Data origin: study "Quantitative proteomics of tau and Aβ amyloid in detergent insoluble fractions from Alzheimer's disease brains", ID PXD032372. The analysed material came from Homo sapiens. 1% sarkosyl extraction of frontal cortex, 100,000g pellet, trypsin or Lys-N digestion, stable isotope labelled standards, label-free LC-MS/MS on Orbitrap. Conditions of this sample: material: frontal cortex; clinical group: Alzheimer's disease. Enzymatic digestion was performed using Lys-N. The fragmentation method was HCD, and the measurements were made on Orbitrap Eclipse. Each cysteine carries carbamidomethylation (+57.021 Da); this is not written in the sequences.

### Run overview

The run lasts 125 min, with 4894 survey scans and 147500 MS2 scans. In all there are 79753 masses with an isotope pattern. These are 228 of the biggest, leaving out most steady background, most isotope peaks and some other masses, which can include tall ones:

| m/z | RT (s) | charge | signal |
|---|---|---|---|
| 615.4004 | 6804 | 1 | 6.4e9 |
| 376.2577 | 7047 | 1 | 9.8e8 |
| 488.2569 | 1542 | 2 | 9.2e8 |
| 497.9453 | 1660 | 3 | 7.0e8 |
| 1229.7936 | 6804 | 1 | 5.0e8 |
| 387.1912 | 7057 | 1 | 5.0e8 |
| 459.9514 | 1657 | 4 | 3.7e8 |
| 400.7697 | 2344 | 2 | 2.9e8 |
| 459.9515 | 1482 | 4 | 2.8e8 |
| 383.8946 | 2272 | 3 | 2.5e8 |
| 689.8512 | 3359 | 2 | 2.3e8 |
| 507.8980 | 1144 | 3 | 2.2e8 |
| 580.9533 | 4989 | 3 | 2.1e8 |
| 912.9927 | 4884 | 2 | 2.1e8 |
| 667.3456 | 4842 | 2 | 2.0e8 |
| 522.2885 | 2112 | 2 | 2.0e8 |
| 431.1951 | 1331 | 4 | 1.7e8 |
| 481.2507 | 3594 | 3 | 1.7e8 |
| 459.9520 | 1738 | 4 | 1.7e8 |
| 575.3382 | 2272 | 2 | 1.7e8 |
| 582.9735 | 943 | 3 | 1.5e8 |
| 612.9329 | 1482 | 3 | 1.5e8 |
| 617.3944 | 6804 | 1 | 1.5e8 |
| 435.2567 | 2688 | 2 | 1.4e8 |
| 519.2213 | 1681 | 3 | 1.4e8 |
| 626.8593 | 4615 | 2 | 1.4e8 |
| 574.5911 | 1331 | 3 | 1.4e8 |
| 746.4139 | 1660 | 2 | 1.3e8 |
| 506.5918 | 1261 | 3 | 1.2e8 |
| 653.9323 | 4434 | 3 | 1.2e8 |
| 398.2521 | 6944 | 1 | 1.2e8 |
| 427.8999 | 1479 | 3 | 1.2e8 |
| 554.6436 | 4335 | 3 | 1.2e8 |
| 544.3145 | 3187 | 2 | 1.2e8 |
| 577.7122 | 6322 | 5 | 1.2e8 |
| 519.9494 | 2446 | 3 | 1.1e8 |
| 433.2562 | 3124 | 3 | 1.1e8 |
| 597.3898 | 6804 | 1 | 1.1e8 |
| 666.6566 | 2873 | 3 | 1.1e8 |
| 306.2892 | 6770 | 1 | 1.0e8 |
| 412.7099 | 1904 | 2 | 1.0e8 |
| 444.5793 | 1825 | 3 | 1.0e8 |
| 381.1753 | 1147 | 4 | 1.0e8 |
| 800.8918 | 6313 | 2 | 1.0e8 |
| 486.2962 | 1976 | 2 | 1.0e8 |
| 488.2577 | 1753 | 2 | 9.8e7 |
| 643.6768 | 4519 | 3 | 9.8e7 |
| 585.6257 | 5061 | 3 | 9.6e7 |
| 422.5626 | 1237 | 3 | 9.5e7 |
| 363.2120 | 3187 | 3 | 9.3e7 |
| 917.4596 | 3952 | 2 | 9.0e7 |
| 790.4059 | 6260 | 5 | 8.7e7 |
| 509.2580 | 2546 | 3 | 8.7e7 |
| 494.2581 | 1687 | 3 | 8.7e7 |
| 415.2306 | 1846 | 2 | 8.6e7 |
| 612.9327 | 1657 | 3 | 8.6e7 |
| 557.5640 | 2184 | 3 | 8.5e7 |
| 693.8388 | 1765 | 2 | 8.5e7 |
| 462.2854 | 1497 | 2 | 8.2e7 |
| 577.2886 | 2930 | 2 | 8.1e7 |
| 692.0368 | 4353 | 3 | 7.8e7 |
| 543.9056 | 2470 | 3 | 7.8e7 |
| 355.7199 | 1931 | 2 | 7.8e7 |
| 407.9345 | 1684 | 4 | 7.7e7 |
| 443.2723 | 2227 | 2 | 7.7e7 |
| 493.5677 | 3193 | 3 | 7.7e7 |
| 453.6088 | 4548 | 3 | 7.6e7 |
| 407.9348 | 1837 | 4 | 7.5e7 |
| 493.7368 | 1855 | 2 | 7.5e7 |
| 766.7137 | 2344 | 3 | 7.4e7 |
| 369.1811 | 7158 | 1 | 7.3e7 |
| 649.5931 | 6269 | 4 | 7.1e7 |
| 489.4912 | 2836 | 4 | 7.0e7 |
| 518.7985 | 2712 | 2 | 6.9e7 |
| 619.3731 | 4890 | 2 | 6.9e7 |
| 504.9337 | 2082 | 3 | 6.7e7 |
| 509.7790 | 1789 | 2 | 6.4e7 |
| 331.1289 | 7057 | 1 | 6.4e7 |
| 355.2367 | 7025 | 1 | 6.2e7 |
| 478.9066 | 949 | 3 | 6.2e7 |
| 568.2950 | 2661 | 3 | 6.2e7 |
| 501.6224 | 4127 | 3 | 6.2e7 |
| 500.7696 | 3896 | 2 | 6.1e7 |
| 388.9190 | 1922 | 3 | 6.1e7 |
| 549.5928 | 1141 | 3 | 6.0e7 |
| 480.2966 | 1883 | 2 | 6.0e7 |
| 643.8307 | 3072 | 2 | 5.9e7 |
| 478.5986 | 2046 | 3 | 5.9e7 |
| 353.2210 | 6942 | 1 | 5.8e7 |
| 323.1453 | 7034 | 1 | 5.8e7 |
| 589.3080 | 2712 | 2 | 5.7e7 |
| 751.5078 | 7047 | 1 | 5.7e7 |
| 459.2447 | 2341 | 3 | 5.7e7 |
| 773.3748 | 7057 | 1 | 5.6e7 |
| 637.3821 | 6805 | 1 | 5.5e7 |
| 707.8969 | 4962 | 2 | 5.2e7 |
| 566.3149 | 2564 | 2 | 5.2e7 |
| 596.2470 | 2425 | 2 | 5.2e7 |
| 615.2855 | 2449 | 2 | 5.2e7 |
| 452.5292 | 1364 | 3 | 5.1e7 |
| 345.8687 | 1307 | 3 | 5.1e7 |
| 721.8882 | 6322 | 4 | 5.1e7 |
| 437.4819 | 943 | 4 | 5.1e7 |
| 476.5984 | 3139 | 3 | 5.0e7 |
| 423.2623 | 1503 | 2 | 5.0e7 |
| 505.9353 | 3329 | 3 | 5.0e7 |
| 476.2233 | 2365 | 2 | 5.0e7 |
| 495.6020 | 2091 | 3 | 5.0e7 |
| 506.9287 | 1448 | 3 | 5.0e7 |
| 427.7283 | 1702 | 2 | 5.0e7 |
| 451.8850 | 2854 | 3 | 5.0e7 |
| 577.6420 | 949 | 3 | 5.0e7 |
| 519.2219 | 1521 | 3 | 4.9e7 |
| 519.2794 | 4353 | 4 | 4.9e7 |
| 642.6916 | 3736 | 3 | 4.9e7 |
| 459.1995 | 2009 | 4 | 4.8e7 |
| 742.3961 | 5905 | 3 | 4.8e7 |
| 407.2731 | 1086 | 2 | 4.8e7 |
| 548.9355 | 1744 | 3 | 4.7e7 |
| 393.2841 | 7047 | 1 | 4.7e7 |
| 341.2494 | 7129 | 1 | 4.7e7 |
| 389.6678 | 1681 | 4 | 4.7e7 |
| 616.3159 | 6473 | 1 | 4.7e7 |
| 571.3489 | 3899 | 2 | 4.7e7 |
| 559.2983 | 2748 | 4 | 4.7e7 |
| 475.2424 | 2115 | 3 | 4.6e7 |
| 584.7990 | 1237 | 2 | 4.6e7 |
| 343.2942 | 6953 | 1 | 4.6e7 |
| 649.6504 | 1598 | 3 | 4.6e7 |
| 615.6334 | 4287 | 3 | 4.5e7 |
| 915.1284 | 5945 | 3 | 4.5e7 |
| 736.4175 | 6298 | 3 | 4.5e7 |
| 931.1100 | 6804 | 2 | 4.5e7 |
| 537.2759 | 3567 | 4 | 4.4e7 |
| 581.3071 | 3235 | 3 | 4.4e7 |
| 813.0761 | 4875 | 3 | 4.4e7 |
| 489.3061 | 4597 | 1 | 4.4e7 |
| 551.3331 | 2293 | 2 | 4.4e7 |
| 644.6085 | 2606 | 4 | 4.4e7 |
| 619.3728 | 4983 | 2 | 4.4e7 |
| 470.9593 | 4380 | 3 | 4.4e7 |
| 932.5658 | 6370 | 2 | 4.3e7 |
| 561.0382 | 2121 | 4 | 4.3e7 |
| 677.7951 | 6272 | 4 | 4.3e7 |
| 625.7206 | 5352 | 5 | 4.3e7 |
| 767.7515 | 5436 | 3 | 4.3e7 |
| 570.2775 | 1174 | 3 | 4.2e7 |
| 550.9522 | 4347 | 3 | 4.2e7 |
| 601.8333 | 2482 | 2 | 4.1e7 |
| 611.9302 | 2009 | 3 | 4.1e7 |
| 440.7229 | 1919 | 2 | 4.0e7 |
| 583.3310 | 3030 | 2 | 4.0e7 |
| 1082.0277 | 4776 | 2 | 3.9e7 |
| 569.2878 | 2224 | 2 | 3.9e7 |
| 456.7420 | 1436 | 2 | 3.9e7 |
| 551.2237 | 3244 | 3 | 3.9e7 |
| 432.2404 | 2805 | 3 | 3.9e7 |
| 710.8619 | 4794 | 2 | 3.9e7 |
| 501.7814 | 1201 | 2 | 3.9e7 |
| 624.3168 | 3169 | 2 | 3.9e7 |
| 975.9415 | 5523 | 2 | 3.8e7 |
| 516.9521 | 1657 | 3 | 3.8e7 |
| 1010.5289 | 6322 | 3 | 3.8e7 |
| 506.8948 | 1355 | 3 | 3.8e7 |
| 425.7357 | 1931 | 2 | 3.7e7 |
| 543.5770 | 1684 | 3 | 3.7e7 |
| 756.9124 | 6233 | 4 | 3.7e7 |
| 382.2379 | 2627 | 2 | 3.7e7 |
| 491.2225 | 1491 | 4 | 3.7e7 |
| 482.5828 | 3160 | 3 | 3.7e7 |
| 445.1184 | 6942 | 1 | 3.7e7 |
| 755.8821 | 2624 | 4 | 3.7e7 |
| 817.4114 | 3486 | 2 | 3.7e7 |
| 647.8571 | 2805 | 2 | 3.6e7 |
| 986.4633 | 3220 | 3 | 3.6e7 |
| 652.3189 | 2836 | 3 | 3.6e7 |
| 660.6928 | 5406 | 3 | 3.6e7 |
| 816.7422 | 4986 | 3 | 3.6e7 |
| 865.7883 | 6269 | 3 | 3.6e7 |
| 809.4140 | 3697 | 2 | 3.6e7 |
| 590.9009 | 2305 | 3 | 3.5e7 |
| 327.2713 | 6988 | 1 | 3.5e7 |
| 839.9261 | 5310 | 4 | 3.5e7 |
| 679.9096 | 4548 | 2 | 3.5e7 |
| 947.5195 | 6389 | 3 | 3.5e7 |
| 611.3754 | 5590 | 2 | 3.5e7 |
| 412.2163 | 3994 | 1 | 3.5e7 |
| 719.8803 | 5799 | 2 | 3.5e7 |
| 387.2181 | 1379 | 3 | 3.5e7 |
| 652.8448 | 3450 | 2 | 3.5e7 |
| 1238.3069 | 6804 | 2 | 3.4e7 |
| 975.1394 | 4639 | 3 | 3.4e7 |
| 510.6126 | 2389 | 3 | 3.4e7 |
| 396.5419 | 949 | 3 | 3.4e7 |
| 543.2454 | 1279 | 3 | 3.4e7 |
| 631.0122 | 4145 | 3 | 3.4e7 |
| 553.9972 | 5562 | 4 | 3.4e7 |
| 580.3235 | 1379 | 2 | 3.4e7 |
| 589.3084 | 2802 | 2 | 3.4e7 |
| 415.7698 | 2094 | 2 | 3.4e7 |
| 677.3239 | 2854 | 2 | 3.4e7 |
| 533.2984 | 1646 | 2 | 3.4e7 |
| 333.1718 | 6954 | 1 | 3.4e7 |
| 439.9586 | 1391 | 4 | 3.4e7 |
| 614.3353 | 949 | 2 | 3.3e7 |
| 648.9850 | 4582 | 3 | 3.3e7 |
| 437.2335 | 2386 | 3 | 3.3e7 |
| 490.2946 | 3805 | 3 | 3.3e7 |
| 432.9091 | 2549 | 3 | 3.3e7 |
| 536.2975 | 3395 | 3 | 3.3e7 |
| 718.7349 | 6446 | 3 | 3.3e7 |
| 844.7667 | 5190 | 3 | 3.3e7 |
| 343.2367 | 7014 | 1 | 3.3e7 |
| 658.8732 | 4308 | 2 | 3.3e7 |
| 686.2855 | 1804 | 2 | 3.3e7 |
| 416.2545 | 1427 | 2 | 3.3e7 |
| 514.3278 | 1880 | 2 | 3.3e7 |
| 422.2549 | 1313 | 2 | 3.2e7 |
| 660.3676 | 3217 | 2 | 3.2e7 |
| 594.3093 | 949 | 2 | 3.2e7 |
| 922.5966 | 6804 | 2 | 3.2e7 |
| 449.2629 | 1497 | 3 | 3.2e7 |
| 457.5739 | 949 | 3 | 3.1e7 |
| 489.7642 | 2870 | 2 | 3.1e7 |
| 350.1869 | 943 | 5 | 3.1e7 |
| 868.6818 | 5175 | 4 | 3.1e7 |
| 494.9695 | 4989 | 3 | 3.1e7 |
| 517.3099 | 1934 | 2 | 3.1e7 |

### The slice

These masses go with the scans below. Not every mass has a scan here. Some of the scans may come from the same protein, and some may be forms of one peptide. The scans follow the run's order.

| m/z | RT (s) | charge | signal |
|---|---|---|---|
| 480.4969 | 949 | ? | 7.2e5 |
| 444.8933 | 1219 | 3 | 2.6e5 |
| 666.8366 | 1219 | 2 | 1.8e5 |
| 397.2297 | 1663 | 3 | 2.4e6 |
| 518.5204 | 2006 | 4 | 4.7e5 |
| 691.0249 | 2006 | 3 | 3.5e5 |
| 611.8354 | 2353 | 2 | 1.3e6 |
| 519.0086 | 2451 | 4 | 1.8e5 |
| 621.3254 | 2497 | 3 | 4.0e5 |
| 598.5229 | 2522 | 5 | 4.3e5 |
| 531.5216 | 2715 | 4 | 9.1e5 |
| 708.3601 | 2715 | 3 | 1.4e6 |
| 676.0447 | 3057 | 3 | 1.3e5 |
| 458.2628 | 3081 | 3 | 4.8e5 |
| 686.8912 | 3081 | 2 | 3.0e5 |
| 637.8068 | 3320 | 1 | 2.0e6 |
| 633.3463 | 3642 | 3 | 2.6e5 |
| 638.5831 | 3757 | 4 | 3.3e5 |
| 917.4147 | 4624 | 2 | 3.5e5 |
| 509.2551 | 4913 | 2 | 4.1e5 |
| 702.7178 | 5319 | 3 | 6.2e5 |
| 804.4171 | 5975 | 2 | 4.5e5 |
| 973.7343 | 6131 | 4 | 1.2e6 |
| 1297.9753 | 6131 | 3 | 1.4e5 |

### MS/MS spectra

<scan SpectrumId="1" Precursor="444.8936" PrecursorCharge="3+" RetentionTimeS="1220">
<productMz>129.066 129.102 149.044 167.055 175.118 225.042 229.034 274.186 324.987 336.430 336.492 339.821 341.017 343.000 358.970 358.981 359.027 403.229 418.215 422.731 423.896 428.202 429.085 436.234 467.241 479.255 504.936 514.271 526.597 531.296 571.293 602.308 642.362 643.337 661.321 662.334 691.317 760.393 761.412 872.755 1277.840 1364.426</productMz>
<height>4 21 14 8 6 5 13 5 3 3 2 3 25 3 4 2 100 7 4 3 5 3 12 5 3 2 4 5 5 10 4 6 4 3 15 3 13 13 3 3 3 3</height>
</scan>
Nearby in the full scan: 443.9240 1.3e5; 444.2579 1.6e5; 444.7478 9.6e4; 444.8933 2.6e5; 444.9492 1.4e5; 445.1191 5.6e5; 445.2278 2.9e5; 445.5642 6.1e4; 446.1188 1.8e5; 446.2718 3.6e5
Candidates, best first:
#1 KNLSAQCQEVR (confidence 0.90)
Protein: Rho guanine nucleotide exchange factor 7 (ARHGEF7, Q14155)
Peaks accounted for:
y1	175.12
y2	274.19
y3	403.23
b6	642.36
y5	691.32

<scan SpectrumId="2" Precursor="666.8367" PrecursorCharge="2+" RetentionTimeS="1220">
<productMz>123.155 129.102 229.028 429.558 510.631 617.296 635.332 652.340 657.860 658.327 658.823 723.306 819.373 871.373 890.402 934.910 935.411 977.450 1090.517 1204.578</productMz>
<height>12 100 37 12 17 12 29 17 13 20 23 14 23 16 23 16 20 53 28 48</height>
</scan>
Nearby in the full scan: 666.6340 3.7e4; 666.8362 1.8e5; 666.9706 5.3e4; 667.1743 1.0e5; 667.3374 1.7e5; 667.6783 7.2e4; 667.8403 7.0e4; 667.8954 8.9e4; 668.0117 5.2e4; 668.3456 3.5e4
Candidates, best first:
#1 KNLSAQCQEVR (confidence 0.99)
Protein: Rho guanine nucleotide exchange factor 7 (ARHGEF7, Q14155)
Peaks accounted for:
prec-NH3++	658.33
prec-NH3++ M+1	658.82
y6	819.37
y7	890.40
y8	977.45
y9	1090.52
y10	1204.58

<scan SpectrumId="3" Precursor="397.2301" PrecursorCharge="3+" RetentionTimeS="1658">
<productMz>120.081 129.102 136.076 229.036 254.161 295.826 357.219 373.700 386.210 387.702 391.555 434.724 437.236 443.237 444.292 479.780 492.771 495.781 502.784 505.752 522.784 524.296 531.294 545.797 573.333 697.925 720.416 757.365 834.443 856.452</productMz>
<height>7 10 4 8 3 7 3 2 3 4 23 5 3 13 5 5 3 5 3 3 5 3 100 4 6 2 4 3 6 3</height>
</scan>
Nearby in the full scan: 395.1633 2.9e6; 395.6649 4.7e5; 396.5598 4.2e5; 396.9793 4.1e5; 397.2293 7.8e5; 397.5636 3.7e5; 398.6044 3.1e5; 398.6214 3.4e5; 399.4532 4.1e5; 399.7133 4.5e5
Candidates, best first:
#1 KARNFERVLG (confidence 0.99)
Protein: Acyl-coenzyme A thioesterase 13 (ACOT13, Q9NPJ3)
Peaks accounted for:
immonium F	120.08
b6++	373.70
prec-NH3+++	391.56
b7-NH3++	443.24
y4	444.29
b8-NH3++	492.77
y8++	495.78
y9-NH3++	522.78
y9++	531.29
y5	573.33
y6	720.42
y7	834.44

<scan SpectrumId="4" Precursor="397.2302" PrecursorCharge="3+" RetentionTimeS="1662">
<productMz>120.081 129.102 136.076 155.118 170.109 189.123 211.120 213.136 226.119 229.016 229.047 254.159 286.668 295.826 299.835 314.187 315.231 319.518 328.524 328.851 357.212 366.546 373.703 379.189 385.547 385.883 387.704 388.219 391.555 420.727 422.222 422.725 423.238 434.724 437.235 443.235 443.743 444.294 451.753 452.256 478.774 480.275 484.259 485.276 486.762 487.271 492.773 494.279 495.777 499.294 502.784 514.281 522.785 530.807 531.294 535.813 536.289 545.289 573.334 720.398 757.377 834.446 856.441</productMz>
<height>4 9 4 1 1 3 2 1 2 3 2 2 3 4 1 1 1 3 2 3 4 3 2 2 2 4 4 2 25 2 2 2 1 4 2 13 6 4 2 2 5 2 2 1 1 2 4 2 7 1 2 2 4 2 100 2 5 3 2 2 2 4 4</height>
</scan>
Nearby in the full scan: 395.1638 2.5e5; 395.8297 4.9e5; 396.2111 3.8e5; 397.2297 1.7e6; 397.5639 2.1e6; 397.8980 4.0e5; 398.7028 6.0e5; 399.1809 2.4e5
The same precursor as scan 3 and at about the same time. Recurring here: scan 3's b6++, y4, y5, y6, y7, y8++ and y9++.
Candidates, best first:
#1 KARNFERVLG (confidence 0.99)
Protein: Acyl-coenzyme A thioesterase 13 (ACOT13, Q9NPJ3)
Peaks accounted for:
immonium F	120.08
b3-NH3++	170.11
y2	189.12
b6++	373.70
prec-NH3+++	391.56
b7-NH3++	443.24
y4	444.29
b7++	451.75
y8-NH3++	487.27
b8-NH3++	492.77
y8++	495.78
y9-NH3++	522.79
y9++	531.29
y5	573.33
y6	720.40
y7	834.45

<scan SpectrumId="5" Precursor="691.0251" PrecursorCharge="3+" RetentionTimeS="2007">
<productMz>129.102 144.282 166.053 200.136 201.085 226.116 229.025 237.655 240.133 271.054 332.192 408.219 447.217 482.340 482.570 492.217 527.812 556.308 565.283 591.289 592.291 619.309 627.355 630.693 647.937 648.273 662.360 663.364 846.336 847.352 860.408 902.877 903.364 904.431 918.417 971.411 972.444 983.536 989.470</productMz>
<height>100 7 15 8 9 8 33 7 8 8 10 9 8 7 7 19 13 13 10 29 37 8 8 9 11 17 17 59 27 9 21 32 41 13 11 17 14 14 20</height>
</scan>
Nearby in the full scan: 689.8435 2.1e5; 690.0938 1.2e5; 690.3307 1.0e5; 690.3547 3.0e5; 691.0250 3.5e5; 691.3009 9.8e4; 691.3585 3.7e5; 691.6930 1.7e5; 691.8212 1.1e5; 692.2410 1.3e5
Candidates, best first:
#1 KEAQVKVAEVEGEQVDNKA (confidence 0.90)
Protein: Mitochondrial proton/calcium exchanger protein (LETM1, O95202)
Peaks accounted for:
b2-H2O	240.13
y3	332.19
y4	447.22
b5	556.31
y8	860.41

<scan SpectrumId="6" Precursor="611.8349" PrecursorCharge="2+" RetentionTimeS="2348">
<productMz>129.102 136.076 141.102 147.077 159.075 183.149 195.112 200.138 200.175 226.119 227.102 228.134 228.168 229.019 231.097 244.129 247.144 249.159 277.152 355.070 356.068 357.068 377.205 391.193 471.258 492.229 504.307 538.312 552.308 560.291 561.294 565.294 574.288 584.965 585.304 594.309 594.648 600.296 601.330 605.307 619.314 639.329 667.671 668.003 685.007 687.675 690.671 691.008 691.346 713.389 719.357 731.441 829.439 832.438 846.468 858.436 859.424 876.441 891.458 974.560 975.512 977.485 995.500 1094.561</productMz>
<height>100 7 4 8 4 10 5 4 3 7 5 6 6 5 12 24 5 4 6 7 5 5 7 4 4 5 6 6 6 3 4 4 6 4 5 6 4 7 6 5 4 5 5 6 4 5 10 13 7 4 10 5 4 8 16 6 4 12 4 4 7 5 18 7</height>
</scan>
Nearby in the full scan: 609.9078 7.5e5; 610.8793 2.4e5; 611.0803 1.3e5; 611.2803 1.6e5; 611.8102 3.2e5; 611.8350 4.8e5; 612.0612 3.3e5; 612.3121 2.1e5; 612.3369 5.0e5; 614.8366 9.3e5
Candidates, best first:
#1 KVYINLDKET (confidence 0.99)
Protein: NADH dehydrogenase [ubiquinone] iron-sulfur protein 6, mitochondrial (NDUFS6, O75380)
Peaks accounted for:
immonium Y	136.08
a2	200.18
b2	228.17
y2-H2O	231.10
y3	377.21
int. YIN	391.19
int. NLDK	471.26
y4	492.23
b9++	552.31
b5-NH3	601.33
y5	605.31
y6	719.36
b6	731.44
b7-NH3	829.44
y7	832.44
b7	846.47
b8	974.56
y8-H2O	977.49
y8	995.50
y9	1094.56

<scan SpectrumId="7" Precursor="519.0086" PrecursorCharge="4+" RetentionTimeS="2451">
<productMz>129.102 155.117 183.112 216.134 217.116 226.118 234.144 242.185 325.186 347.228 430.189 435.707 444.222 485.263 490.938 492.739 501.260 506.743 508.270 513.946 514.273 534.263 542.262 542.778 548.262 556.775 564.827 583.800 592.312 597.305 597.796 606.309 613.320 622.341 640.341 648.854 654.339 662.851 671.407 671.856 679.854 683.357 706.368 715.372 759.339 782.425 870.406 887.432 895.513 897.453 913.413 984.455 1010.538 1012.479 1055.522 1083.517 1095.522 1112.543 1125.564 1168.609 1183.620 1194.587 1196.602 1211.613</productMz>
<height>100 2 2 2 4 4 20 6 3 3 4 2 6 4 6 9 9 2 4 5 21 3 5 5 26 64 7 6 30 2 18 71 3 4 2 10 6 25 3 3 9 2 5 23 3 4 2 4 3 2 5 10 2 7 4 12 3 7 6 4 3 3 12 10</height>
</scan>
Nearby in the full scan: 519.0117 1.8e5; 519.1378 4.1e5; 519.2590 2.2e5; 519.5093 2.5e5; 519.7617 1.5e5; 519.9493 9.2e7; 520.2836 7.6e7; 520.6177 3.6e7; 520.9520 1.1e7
Candidates, best first:
#1 KVPFCPMVGSEVYSTEIK selected as M+2 (confidence 0.60)
#2 none of these (confidence 0.40)
Protein: RuvB-like 1 (RUVBL1, Q9Y265), if the peptide is right
Peaks accounted for:
y1-H2O	129.10
y2-H2O	242.19
y10-NH3++	548.26
y10++	556.78
y11-H2O++	597.31
y11-NH3++	597.80
y11++	606.31
y9	1055.52
y10-NH3	1095.52
y10	1112.54
y11-NH3	1194.59
y11	1211.61

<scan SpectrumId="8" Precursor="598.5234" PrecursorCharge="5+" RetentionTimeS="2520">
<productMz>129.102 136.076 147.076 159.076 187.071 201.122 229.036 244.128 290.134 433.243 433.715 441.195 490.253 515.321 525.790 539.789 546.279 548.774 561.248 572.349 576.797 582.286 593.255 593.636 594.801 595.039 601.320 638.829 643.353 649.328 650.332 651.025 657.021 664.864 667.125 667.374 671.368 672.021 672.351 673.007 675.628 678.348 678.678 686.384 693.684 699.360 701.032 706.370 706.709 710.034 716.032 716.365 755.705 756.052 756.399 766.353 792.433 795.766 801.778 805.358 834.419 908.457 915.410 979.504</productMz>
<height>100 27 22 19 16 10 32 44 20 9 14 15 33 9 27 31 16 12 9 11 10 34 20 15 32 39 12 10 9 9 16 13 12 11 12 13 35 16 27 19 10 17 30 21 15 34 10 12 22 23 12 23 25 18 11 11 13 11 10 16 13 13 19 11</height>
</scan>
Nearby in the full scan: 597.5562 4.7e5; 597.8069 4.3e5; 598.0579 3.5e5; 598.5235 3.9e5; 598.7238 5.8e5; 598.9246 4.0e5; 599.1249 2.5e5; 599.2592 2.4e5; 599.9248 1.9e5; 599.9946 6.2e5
Candidates, best first:
#1 KVTSVGNPTIKPHSVPSHTLPSHPVTPSS (confidence 0.60)
#2 none of these (confidence 0.40)
Protein: Rho guanine nucleotide exchange factor 7 (ARHGEF7, Q14155), if the peptide is right
Peaks accounted for:
y3	290.13
y5	490.25
b5	515.32
b6	572.35
b7	686.38
y9	908.46

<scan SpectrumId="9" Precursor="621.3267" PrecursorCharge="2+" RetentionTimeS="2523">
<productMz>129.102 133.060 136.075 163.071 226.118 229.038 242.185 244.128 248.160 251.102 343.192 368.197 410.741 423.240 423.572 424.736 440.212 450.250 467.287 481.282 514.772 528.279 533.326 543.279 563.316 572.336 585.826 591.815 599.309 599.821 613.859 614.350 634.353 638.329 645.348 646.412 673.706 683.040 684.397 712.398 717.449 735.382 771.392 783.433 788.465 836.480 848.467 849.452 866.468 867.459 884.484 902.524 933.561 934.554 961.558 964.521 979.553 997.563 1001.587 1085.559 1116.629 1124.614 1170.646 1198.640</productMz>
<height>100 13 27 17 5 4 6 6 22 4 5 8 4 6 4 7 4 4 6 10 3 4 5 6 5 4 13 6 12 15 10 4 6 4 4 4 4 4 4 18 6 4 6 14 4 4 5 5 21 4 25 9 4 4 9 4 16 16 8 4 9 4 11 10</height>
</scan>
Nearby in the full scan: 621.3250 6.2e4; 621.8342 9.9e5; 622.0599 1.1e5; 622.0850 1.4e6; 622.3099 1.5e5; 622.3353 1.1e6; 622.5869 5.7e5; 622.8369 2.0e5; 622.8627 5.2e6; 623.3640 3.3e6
Candidates, best first: unknown

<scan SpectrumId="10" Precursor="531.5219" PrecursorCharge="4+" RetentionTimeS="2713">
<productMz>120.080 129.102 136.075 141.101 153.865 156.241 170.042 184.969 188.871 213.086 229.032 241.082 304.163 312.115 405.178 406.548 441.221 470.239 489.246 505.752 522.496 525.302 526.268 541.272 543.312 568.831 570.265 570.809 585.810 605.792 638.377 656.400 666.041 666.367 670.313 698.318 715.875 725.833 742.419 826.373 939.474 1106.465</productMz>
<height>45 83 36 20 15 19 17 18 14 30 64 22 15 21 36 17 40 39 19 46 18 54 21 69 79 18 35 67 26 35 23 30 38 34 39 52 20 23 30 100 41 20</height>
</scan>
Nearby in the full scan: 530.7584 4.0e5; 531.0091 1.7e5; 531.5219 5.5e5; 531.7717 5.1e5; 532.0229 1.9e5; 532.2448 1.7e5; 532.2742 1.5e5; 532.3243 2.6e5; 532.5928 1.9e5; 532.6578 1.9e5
Candidates, best first:
#1 KLEATLQEEAAIQQEHRE (confidence 0.99)
Protein: Mitochondrial proton/calcium exchanger protein (LETM1, O95202)
Peaks accounted for:
y2	304.16
y6-NH3++	405.18
y3	441.22
y7++	470.24
y8++	505.75
b5-H2O	525.30
y9++	541.27
b5	543.31
y4	570.27
y10++	605.79
b6-H2O	638.38
b6	656.40
y11++	670.31
y5	698.32
y12-NH3++	725.83
y6	826.37
y7	939.47

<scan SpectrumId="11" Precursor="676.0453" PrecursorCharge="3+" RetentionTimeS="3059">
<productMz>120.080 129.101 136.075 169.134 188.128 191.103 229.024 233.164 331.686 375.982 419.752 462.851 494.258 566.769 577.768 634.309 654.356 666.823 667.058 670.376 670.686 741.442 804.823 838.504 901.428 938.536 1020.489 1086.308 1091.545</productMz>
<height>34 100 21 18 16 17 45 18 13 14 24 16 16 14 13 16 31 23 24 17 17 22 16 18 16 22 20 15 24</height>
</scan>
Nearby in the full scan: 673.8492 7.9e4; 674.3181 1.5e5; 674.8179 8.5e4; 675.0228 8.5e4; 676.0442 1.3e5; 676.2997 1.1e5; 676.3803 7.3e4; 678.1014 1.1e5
Candidates, best first:
#1 KKLEEGGPVYSPPAEVVVK (confidence 0.60)
#2 none of these (confidence 0.40)
Protein: Mitochondrial proton/calcium exchanger protein (LETM1, O95202), if the peptide is right
Peaks accounted for:
b2++	129.10
immonium Y	136.08
y8++	419.75
int. PPAEV	494.26
prec-NH3+++	670.38
y7	741.44
y8	838.50
b9	938.54

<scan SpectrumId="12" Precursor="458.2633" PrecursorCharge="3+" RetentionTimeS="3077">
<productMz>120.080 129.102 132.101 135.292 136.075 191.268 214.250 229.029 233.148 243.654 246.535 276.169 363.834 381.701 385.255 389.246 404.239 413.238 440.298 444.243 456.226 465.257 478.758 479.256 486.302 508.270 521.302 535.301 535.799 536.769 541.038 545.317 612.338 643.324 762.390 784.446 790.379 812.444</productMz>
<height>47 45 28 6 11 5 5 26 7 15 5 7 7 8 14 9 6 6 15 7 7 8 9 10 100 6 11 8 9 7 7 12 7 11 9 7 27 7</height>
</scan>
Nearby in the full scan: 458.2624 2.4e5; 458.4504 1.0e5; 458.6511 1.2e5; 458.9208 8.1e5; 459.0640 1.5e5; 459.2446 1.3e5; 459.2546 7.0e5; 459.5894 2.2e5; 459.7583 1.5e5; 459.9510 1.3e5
Candidates, best first:
#1 KQTKVTSVGNPTI (confidence 0.90)
Protein: Rho guanine nucleotide exchange factor 7 (ARHGEF7, Q14155)
Peaks accounted for:
b2-H2O++	120.08
y1	132.10
y2	233.15
b4++	243.65
y4	444.24
b4	486.30
b12-H2O++	612.34

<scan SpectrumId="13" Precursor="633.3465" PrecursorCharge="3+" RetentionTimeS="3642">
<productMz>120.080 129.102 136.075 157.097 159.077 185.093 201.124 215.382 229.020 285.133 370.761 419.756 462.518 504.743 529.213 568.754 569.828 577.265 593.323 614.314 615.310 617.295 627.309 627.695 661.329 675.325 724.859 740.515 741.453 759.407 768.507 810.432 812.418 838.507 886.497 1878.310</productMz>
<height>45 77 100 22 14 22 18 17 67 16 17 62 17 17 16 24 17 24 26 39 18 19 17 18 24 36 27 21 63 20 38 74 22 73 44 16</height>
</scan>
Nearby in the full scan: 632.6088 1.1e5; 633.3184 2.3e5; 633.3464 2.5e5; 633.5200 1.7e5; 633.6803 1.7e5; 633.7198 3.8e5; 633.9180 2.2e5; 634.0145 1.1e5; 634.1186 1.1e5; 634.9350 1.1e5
Candidates, best first:
#1 KLEEGGPVYSPPAEVVVK (confidence 0.60)
#2 none of these (confidence 0.40)
Protein: Mitochondrial proton/calcium exchanger protein (LETM1, O95202), if the peptide is right
Peaks accounted for:
y1-H2O	129.10
immonium Y	136.08
y8++	419.76
b6	614.31
y7	741.45
b8	810.43
y8	838.51

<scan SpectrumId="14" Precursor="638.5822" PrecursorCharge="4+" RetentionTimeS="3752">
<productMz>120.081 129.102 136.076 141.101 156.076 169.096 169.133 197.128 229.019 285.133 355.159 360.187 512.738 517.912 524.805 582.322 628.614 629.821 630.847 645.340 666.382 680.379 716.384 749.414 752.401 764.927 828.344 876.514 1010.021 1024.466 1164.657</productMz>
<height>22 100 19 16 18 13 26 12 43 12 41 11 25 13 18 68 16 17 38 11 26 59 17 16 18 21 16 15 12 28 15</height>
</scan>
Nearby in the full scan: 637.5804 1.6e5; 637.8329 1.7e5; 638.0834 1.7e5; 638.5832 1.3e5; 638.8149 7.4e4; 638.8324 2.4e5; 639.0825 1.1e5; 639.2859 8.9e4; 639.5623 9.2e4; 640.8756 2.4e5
Candidates, best first:
#1 KSIYTRSVIDPVPAPVGDSHVDGAA (confidence 0.90)
Protein: Serine/threonine-protein kinase PAK 2 (PAK2, Q13177)
Peaks accounted for:
immonium Y	136.08
y6++	285.13
y11++	512.74
b9++	524.81
b10++	582.32
b11++	630.85
b12++	680.38
b6	749.41
y9	828.34
y11	1024.47

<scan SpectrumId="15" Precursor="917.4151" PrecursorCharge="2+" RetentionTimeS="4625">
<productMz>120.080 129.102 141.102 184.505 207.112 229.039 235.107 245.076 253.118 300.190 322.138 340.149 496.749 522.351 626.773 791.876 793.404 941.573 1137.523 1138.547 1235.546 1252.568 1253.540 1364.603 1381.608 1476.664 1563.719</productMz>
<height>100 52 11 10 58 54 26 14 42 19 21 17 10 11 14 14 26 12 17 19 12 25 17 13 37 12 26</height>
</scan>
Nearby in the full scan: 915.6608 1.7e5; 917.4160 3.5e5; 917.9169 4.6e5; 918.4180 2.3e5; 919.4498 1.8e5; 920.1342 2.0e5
Candidates, best first:
#1 KFNFQQTNEDELSFS (confidence 0.90)
Protein: Rho guanine nucleotide exchange factor 7 (ARHGEF7, Q14155)
Peaks accounted for:
immonium F	120.08
y2-H2O	235.11
int. ED	245.08
y2	253.12
y3-H2O	322.14
y3	340.15
b10++	626.77
b6	793.40
b9	1137.52
b10-NH3	1235.55
b10	1252.57
b11	1381.61
b12-H2O	1476.66
b13-H2O	1563.72

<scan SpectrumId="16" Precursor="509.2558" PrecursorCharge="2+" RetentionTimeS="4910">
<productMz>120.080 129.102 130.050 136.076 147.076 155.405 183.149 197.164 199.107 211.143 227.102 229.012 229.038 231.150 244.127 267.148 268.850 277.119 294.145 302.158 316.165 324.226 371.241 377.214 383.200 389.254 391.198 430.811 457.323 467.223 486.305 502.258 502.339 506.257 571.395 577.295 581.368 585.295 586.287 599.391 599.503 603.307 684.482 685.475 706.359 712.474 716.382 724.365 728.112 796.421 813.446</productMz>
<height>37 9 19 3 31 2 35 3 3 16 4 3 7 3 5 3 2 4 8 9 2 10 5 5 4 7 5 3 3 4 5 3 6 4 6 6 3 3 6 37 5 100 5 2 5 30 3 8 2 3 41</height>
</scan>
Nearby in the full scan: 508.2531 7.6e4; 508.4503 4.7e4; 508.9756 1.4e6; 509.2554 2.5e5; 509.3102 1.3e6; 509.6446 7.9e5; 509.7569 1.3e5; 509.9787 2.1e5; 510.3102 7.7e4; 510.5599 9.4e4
Candidates, best first:
#1 KDFSVFFQ (confidence 0.95)
Protein: Mitochondrial proton/calcium exchanger protein (LETM1, O95202)
Peaks accounted for:
immonium F	120.08
y1-NH3	130.05
y1	147.08
b2-NH3	227.10
b2	244.13
y2-NH3	277.12
y2	294.15
b3	391.20
b5	577.30
b6-H2O	706.36
b6	724.37
Further peaks fit a co-eluting peptide: KFIPLIPIPERTT/3 at m/z 508.97, with y3 377.21, b3 389.25, b4 486.31, y4 506.26, b5 599.39, y5 603.31, b6 712.47, y7 813.45

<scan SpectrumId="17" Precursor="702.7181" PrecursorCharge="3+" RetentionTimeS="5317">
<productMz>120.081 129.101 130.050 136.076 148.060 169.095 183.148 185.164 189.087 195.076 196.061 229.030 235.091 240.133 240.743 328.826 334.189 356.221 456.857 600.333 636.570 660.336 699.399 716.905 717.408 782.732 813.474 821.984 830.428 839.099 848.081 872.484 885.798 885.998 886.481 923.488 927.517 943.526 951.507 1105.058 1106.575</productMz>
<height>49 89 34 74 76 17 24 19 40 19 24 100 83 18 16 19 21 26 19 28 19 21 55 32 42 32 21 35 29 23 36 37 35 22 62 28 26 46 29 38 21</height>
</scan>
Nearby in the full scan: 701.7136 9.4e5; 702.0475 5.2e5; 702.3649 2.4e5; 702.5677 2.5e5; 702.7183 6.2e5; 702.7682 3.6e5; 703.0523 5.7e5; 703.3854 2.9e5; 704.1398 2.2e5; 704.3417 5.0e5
Candidates, best first:
#1 KELQTVLSTYLRPLQTSE (confidence 0.99)
Protein: Rho guanine nucleotide exchange factor 7 (ARHGEF7, Q14155)
Peaks accounted for:
y1-H2O	130.05
immonium Y	136.08
y1	148.06
int. ST	189.09
y2	235.09
b2-H2O	240.13
b5	600.33
b6	699.40
b12++	716.91
b12++ M+1	717.41
b14-NH3++	813.47
b14++	821.98
y7	830.43
b15++	886.00
b16-H2O++	927.52
y8	943.53
y9	1106.58

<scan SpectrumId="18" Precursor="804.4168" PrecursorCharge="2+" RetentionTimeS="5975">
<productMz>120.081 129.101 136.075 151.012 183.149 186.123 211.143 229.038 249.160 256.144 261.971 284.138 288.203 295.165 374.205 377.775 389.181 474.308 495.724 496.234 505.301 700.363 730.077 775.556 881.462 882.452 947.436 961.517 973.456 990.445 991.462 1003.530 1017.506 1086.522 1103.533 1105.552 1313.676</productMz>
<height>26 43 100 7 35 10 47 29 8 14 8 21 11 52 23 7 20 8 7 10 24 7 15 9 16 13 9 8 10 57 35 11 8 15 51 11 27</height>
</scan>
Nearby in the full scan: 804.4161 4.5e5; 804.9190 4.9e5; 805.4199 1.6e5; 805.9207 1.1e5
Candidates, best first:
#1 KLFQEDNDIPLYL (confidence 0.90)
Protein: Cytochrome c oxidase subunit 7A1, mitochondrial (COX7A1, P24310)
Peaks accounted for:
immonium F	120.08
immonium Y	136.08
int. IP-CO	183.15
int. IP	211.14
y2	295.17
int. PLY	374.21
b8++	495.72
y4	505.30
b8	990.45
b9-NH3	1086.52
b9	1103.53
b11	1313.68

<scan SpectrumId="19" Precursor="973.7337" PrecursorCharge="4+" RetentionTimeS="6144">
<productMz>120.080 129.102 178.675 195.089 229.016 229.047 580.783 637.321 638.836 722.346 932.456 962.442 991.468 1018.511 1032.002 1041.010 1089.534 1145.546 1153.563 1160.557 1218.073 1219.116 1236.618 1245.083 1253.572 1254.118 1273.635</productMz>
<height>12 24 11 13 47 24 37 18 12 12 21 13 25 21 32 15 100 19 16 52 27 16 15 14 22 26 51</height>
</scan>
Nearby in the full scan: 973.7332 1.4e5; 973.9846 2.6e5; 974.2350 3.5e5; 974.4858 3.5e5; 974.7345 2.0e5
Candidates, best first:
#1 KEVNENFAIDLIAEQPVSEVETRVIACDGGGGALGHP (confidence 0.90)
Protein: NADH dehydrogenase [ubiquinone] iron-sulfur protein 6, mitochondrial (NDUFS6, O75380)
Peaks accounted for:
immonium F	120.08
int. GH	195.09
b10++	580.78
b11++	637.32
y9	722.35
b8	932.46
y20++	991.47
y21-H2O++	1032.00
y21++	1041.01
y22++	1089.53
y23++	1153.56
b10	1160.56
y24++	1218.07
y25-NH3++	1245.08
b11	1273.64

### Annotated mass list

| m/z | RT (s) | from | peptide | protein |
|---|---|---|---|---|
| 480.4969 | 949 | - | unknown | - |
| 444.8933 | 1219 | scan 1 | KNLSAQCQEVR | ARHGEF7 |
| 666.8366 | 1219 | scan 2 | KNLSAQCQEVR | ARHGEF7 |
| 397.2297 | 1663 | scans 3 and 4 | KARNFERVLG | ACOT13 |
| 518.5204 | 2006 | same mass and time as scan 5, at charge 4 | KEAQVKVAEVEGEQVDNKA | LETM1 |
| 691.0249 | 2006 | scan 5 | KEAQVKVAEVEGEQVDNKA | LETM1 |
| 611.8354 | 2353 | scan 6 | KVYINLDKET | NDUFS6 |
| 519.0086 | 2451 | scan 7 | KVPFCPMVGSEVYSTEIK selected as M+2 (uncertain) | RUVBL1, if the peptide is right |
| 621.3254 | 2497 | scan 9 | unknown | - |
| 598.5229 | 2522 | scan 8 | KVTSVGNPTIKPHSVPSHTLPSHPVTPSS (uncertain) | ARHGEF7, if the peptide is right |
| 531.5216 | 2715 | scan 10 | KLEATLQEEAAIQQEHRE | LETM1 |
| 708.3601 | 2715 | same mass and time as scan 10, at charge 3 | KLEATLQEEAAIQQEHRE | LETM1 |
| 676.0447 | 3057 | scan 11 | KKLEEGGPVYSPPAEVVVK (uncertain) | LETM1, if the peptide is right |
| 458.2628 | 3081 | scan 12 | KQTKVTSVGNPTI | ARHGEF7 |
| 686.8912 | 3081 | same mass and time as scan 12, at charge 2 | KQTKVTSVGNPTI | ARHGEF7 |
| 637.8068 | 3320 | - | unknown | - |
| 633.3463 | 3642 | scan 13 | KLEEGGPVYSPPAEVVVK (uncertain) | LETM1, if the peptide is right |
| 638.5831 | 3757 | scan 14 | KSIYTRSVIDPVPAPVGDSHVDGAA | PAK2 |
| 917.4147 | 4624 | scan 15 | KFNFQQTNEDELSFS | ARHGEF7 |
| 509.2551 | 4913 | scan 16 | KDFSVFFQ | LETM1 |
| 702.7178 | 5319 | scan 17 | KELQTVLSTYLRPLQTSE | ARHGEF7 |
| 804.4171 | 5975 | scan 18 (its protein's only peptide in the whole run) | KLFQEDNDIPLYL | COX7A1 (rests on one peptide) |
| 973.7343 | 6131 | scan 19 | KEVNENFAIDLIAEQPVSEVETRVIACDGGGGALGHP | NDUFS6 |
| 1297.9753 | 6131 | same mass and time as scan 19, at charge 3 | KEVNENFAIDLIAEQPVSEVETRVIACDGGGGALGHP | NDUFS6 |

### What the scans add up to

- Scans 1, 2, 12, 15 and 17: 4 peptides of Rho guanine nucleotide exchange factor 7 (ARHGEF7, Q14155). These scans cover residues 192-206, 288-305, 442-452 and 575-587 of its 803 residues. Scan 8 may belong here too.
- Scans 5, 10 and 16: 3 peptides of Mitochondrial proton/calcium exchanger protein (LETM1, O95202). These scans cover residues 284-291 and 446-482 of its 739 residues. Scans 11 and 13 may belong here too.
- Scans 6 and 19: 2 peptides of NADH dehydrogenase [ubiquinone] iron-sulfur protein 6, mitochondrial (NDUFS6, O75380). These scans cover residues 61-107 of its 124 residues.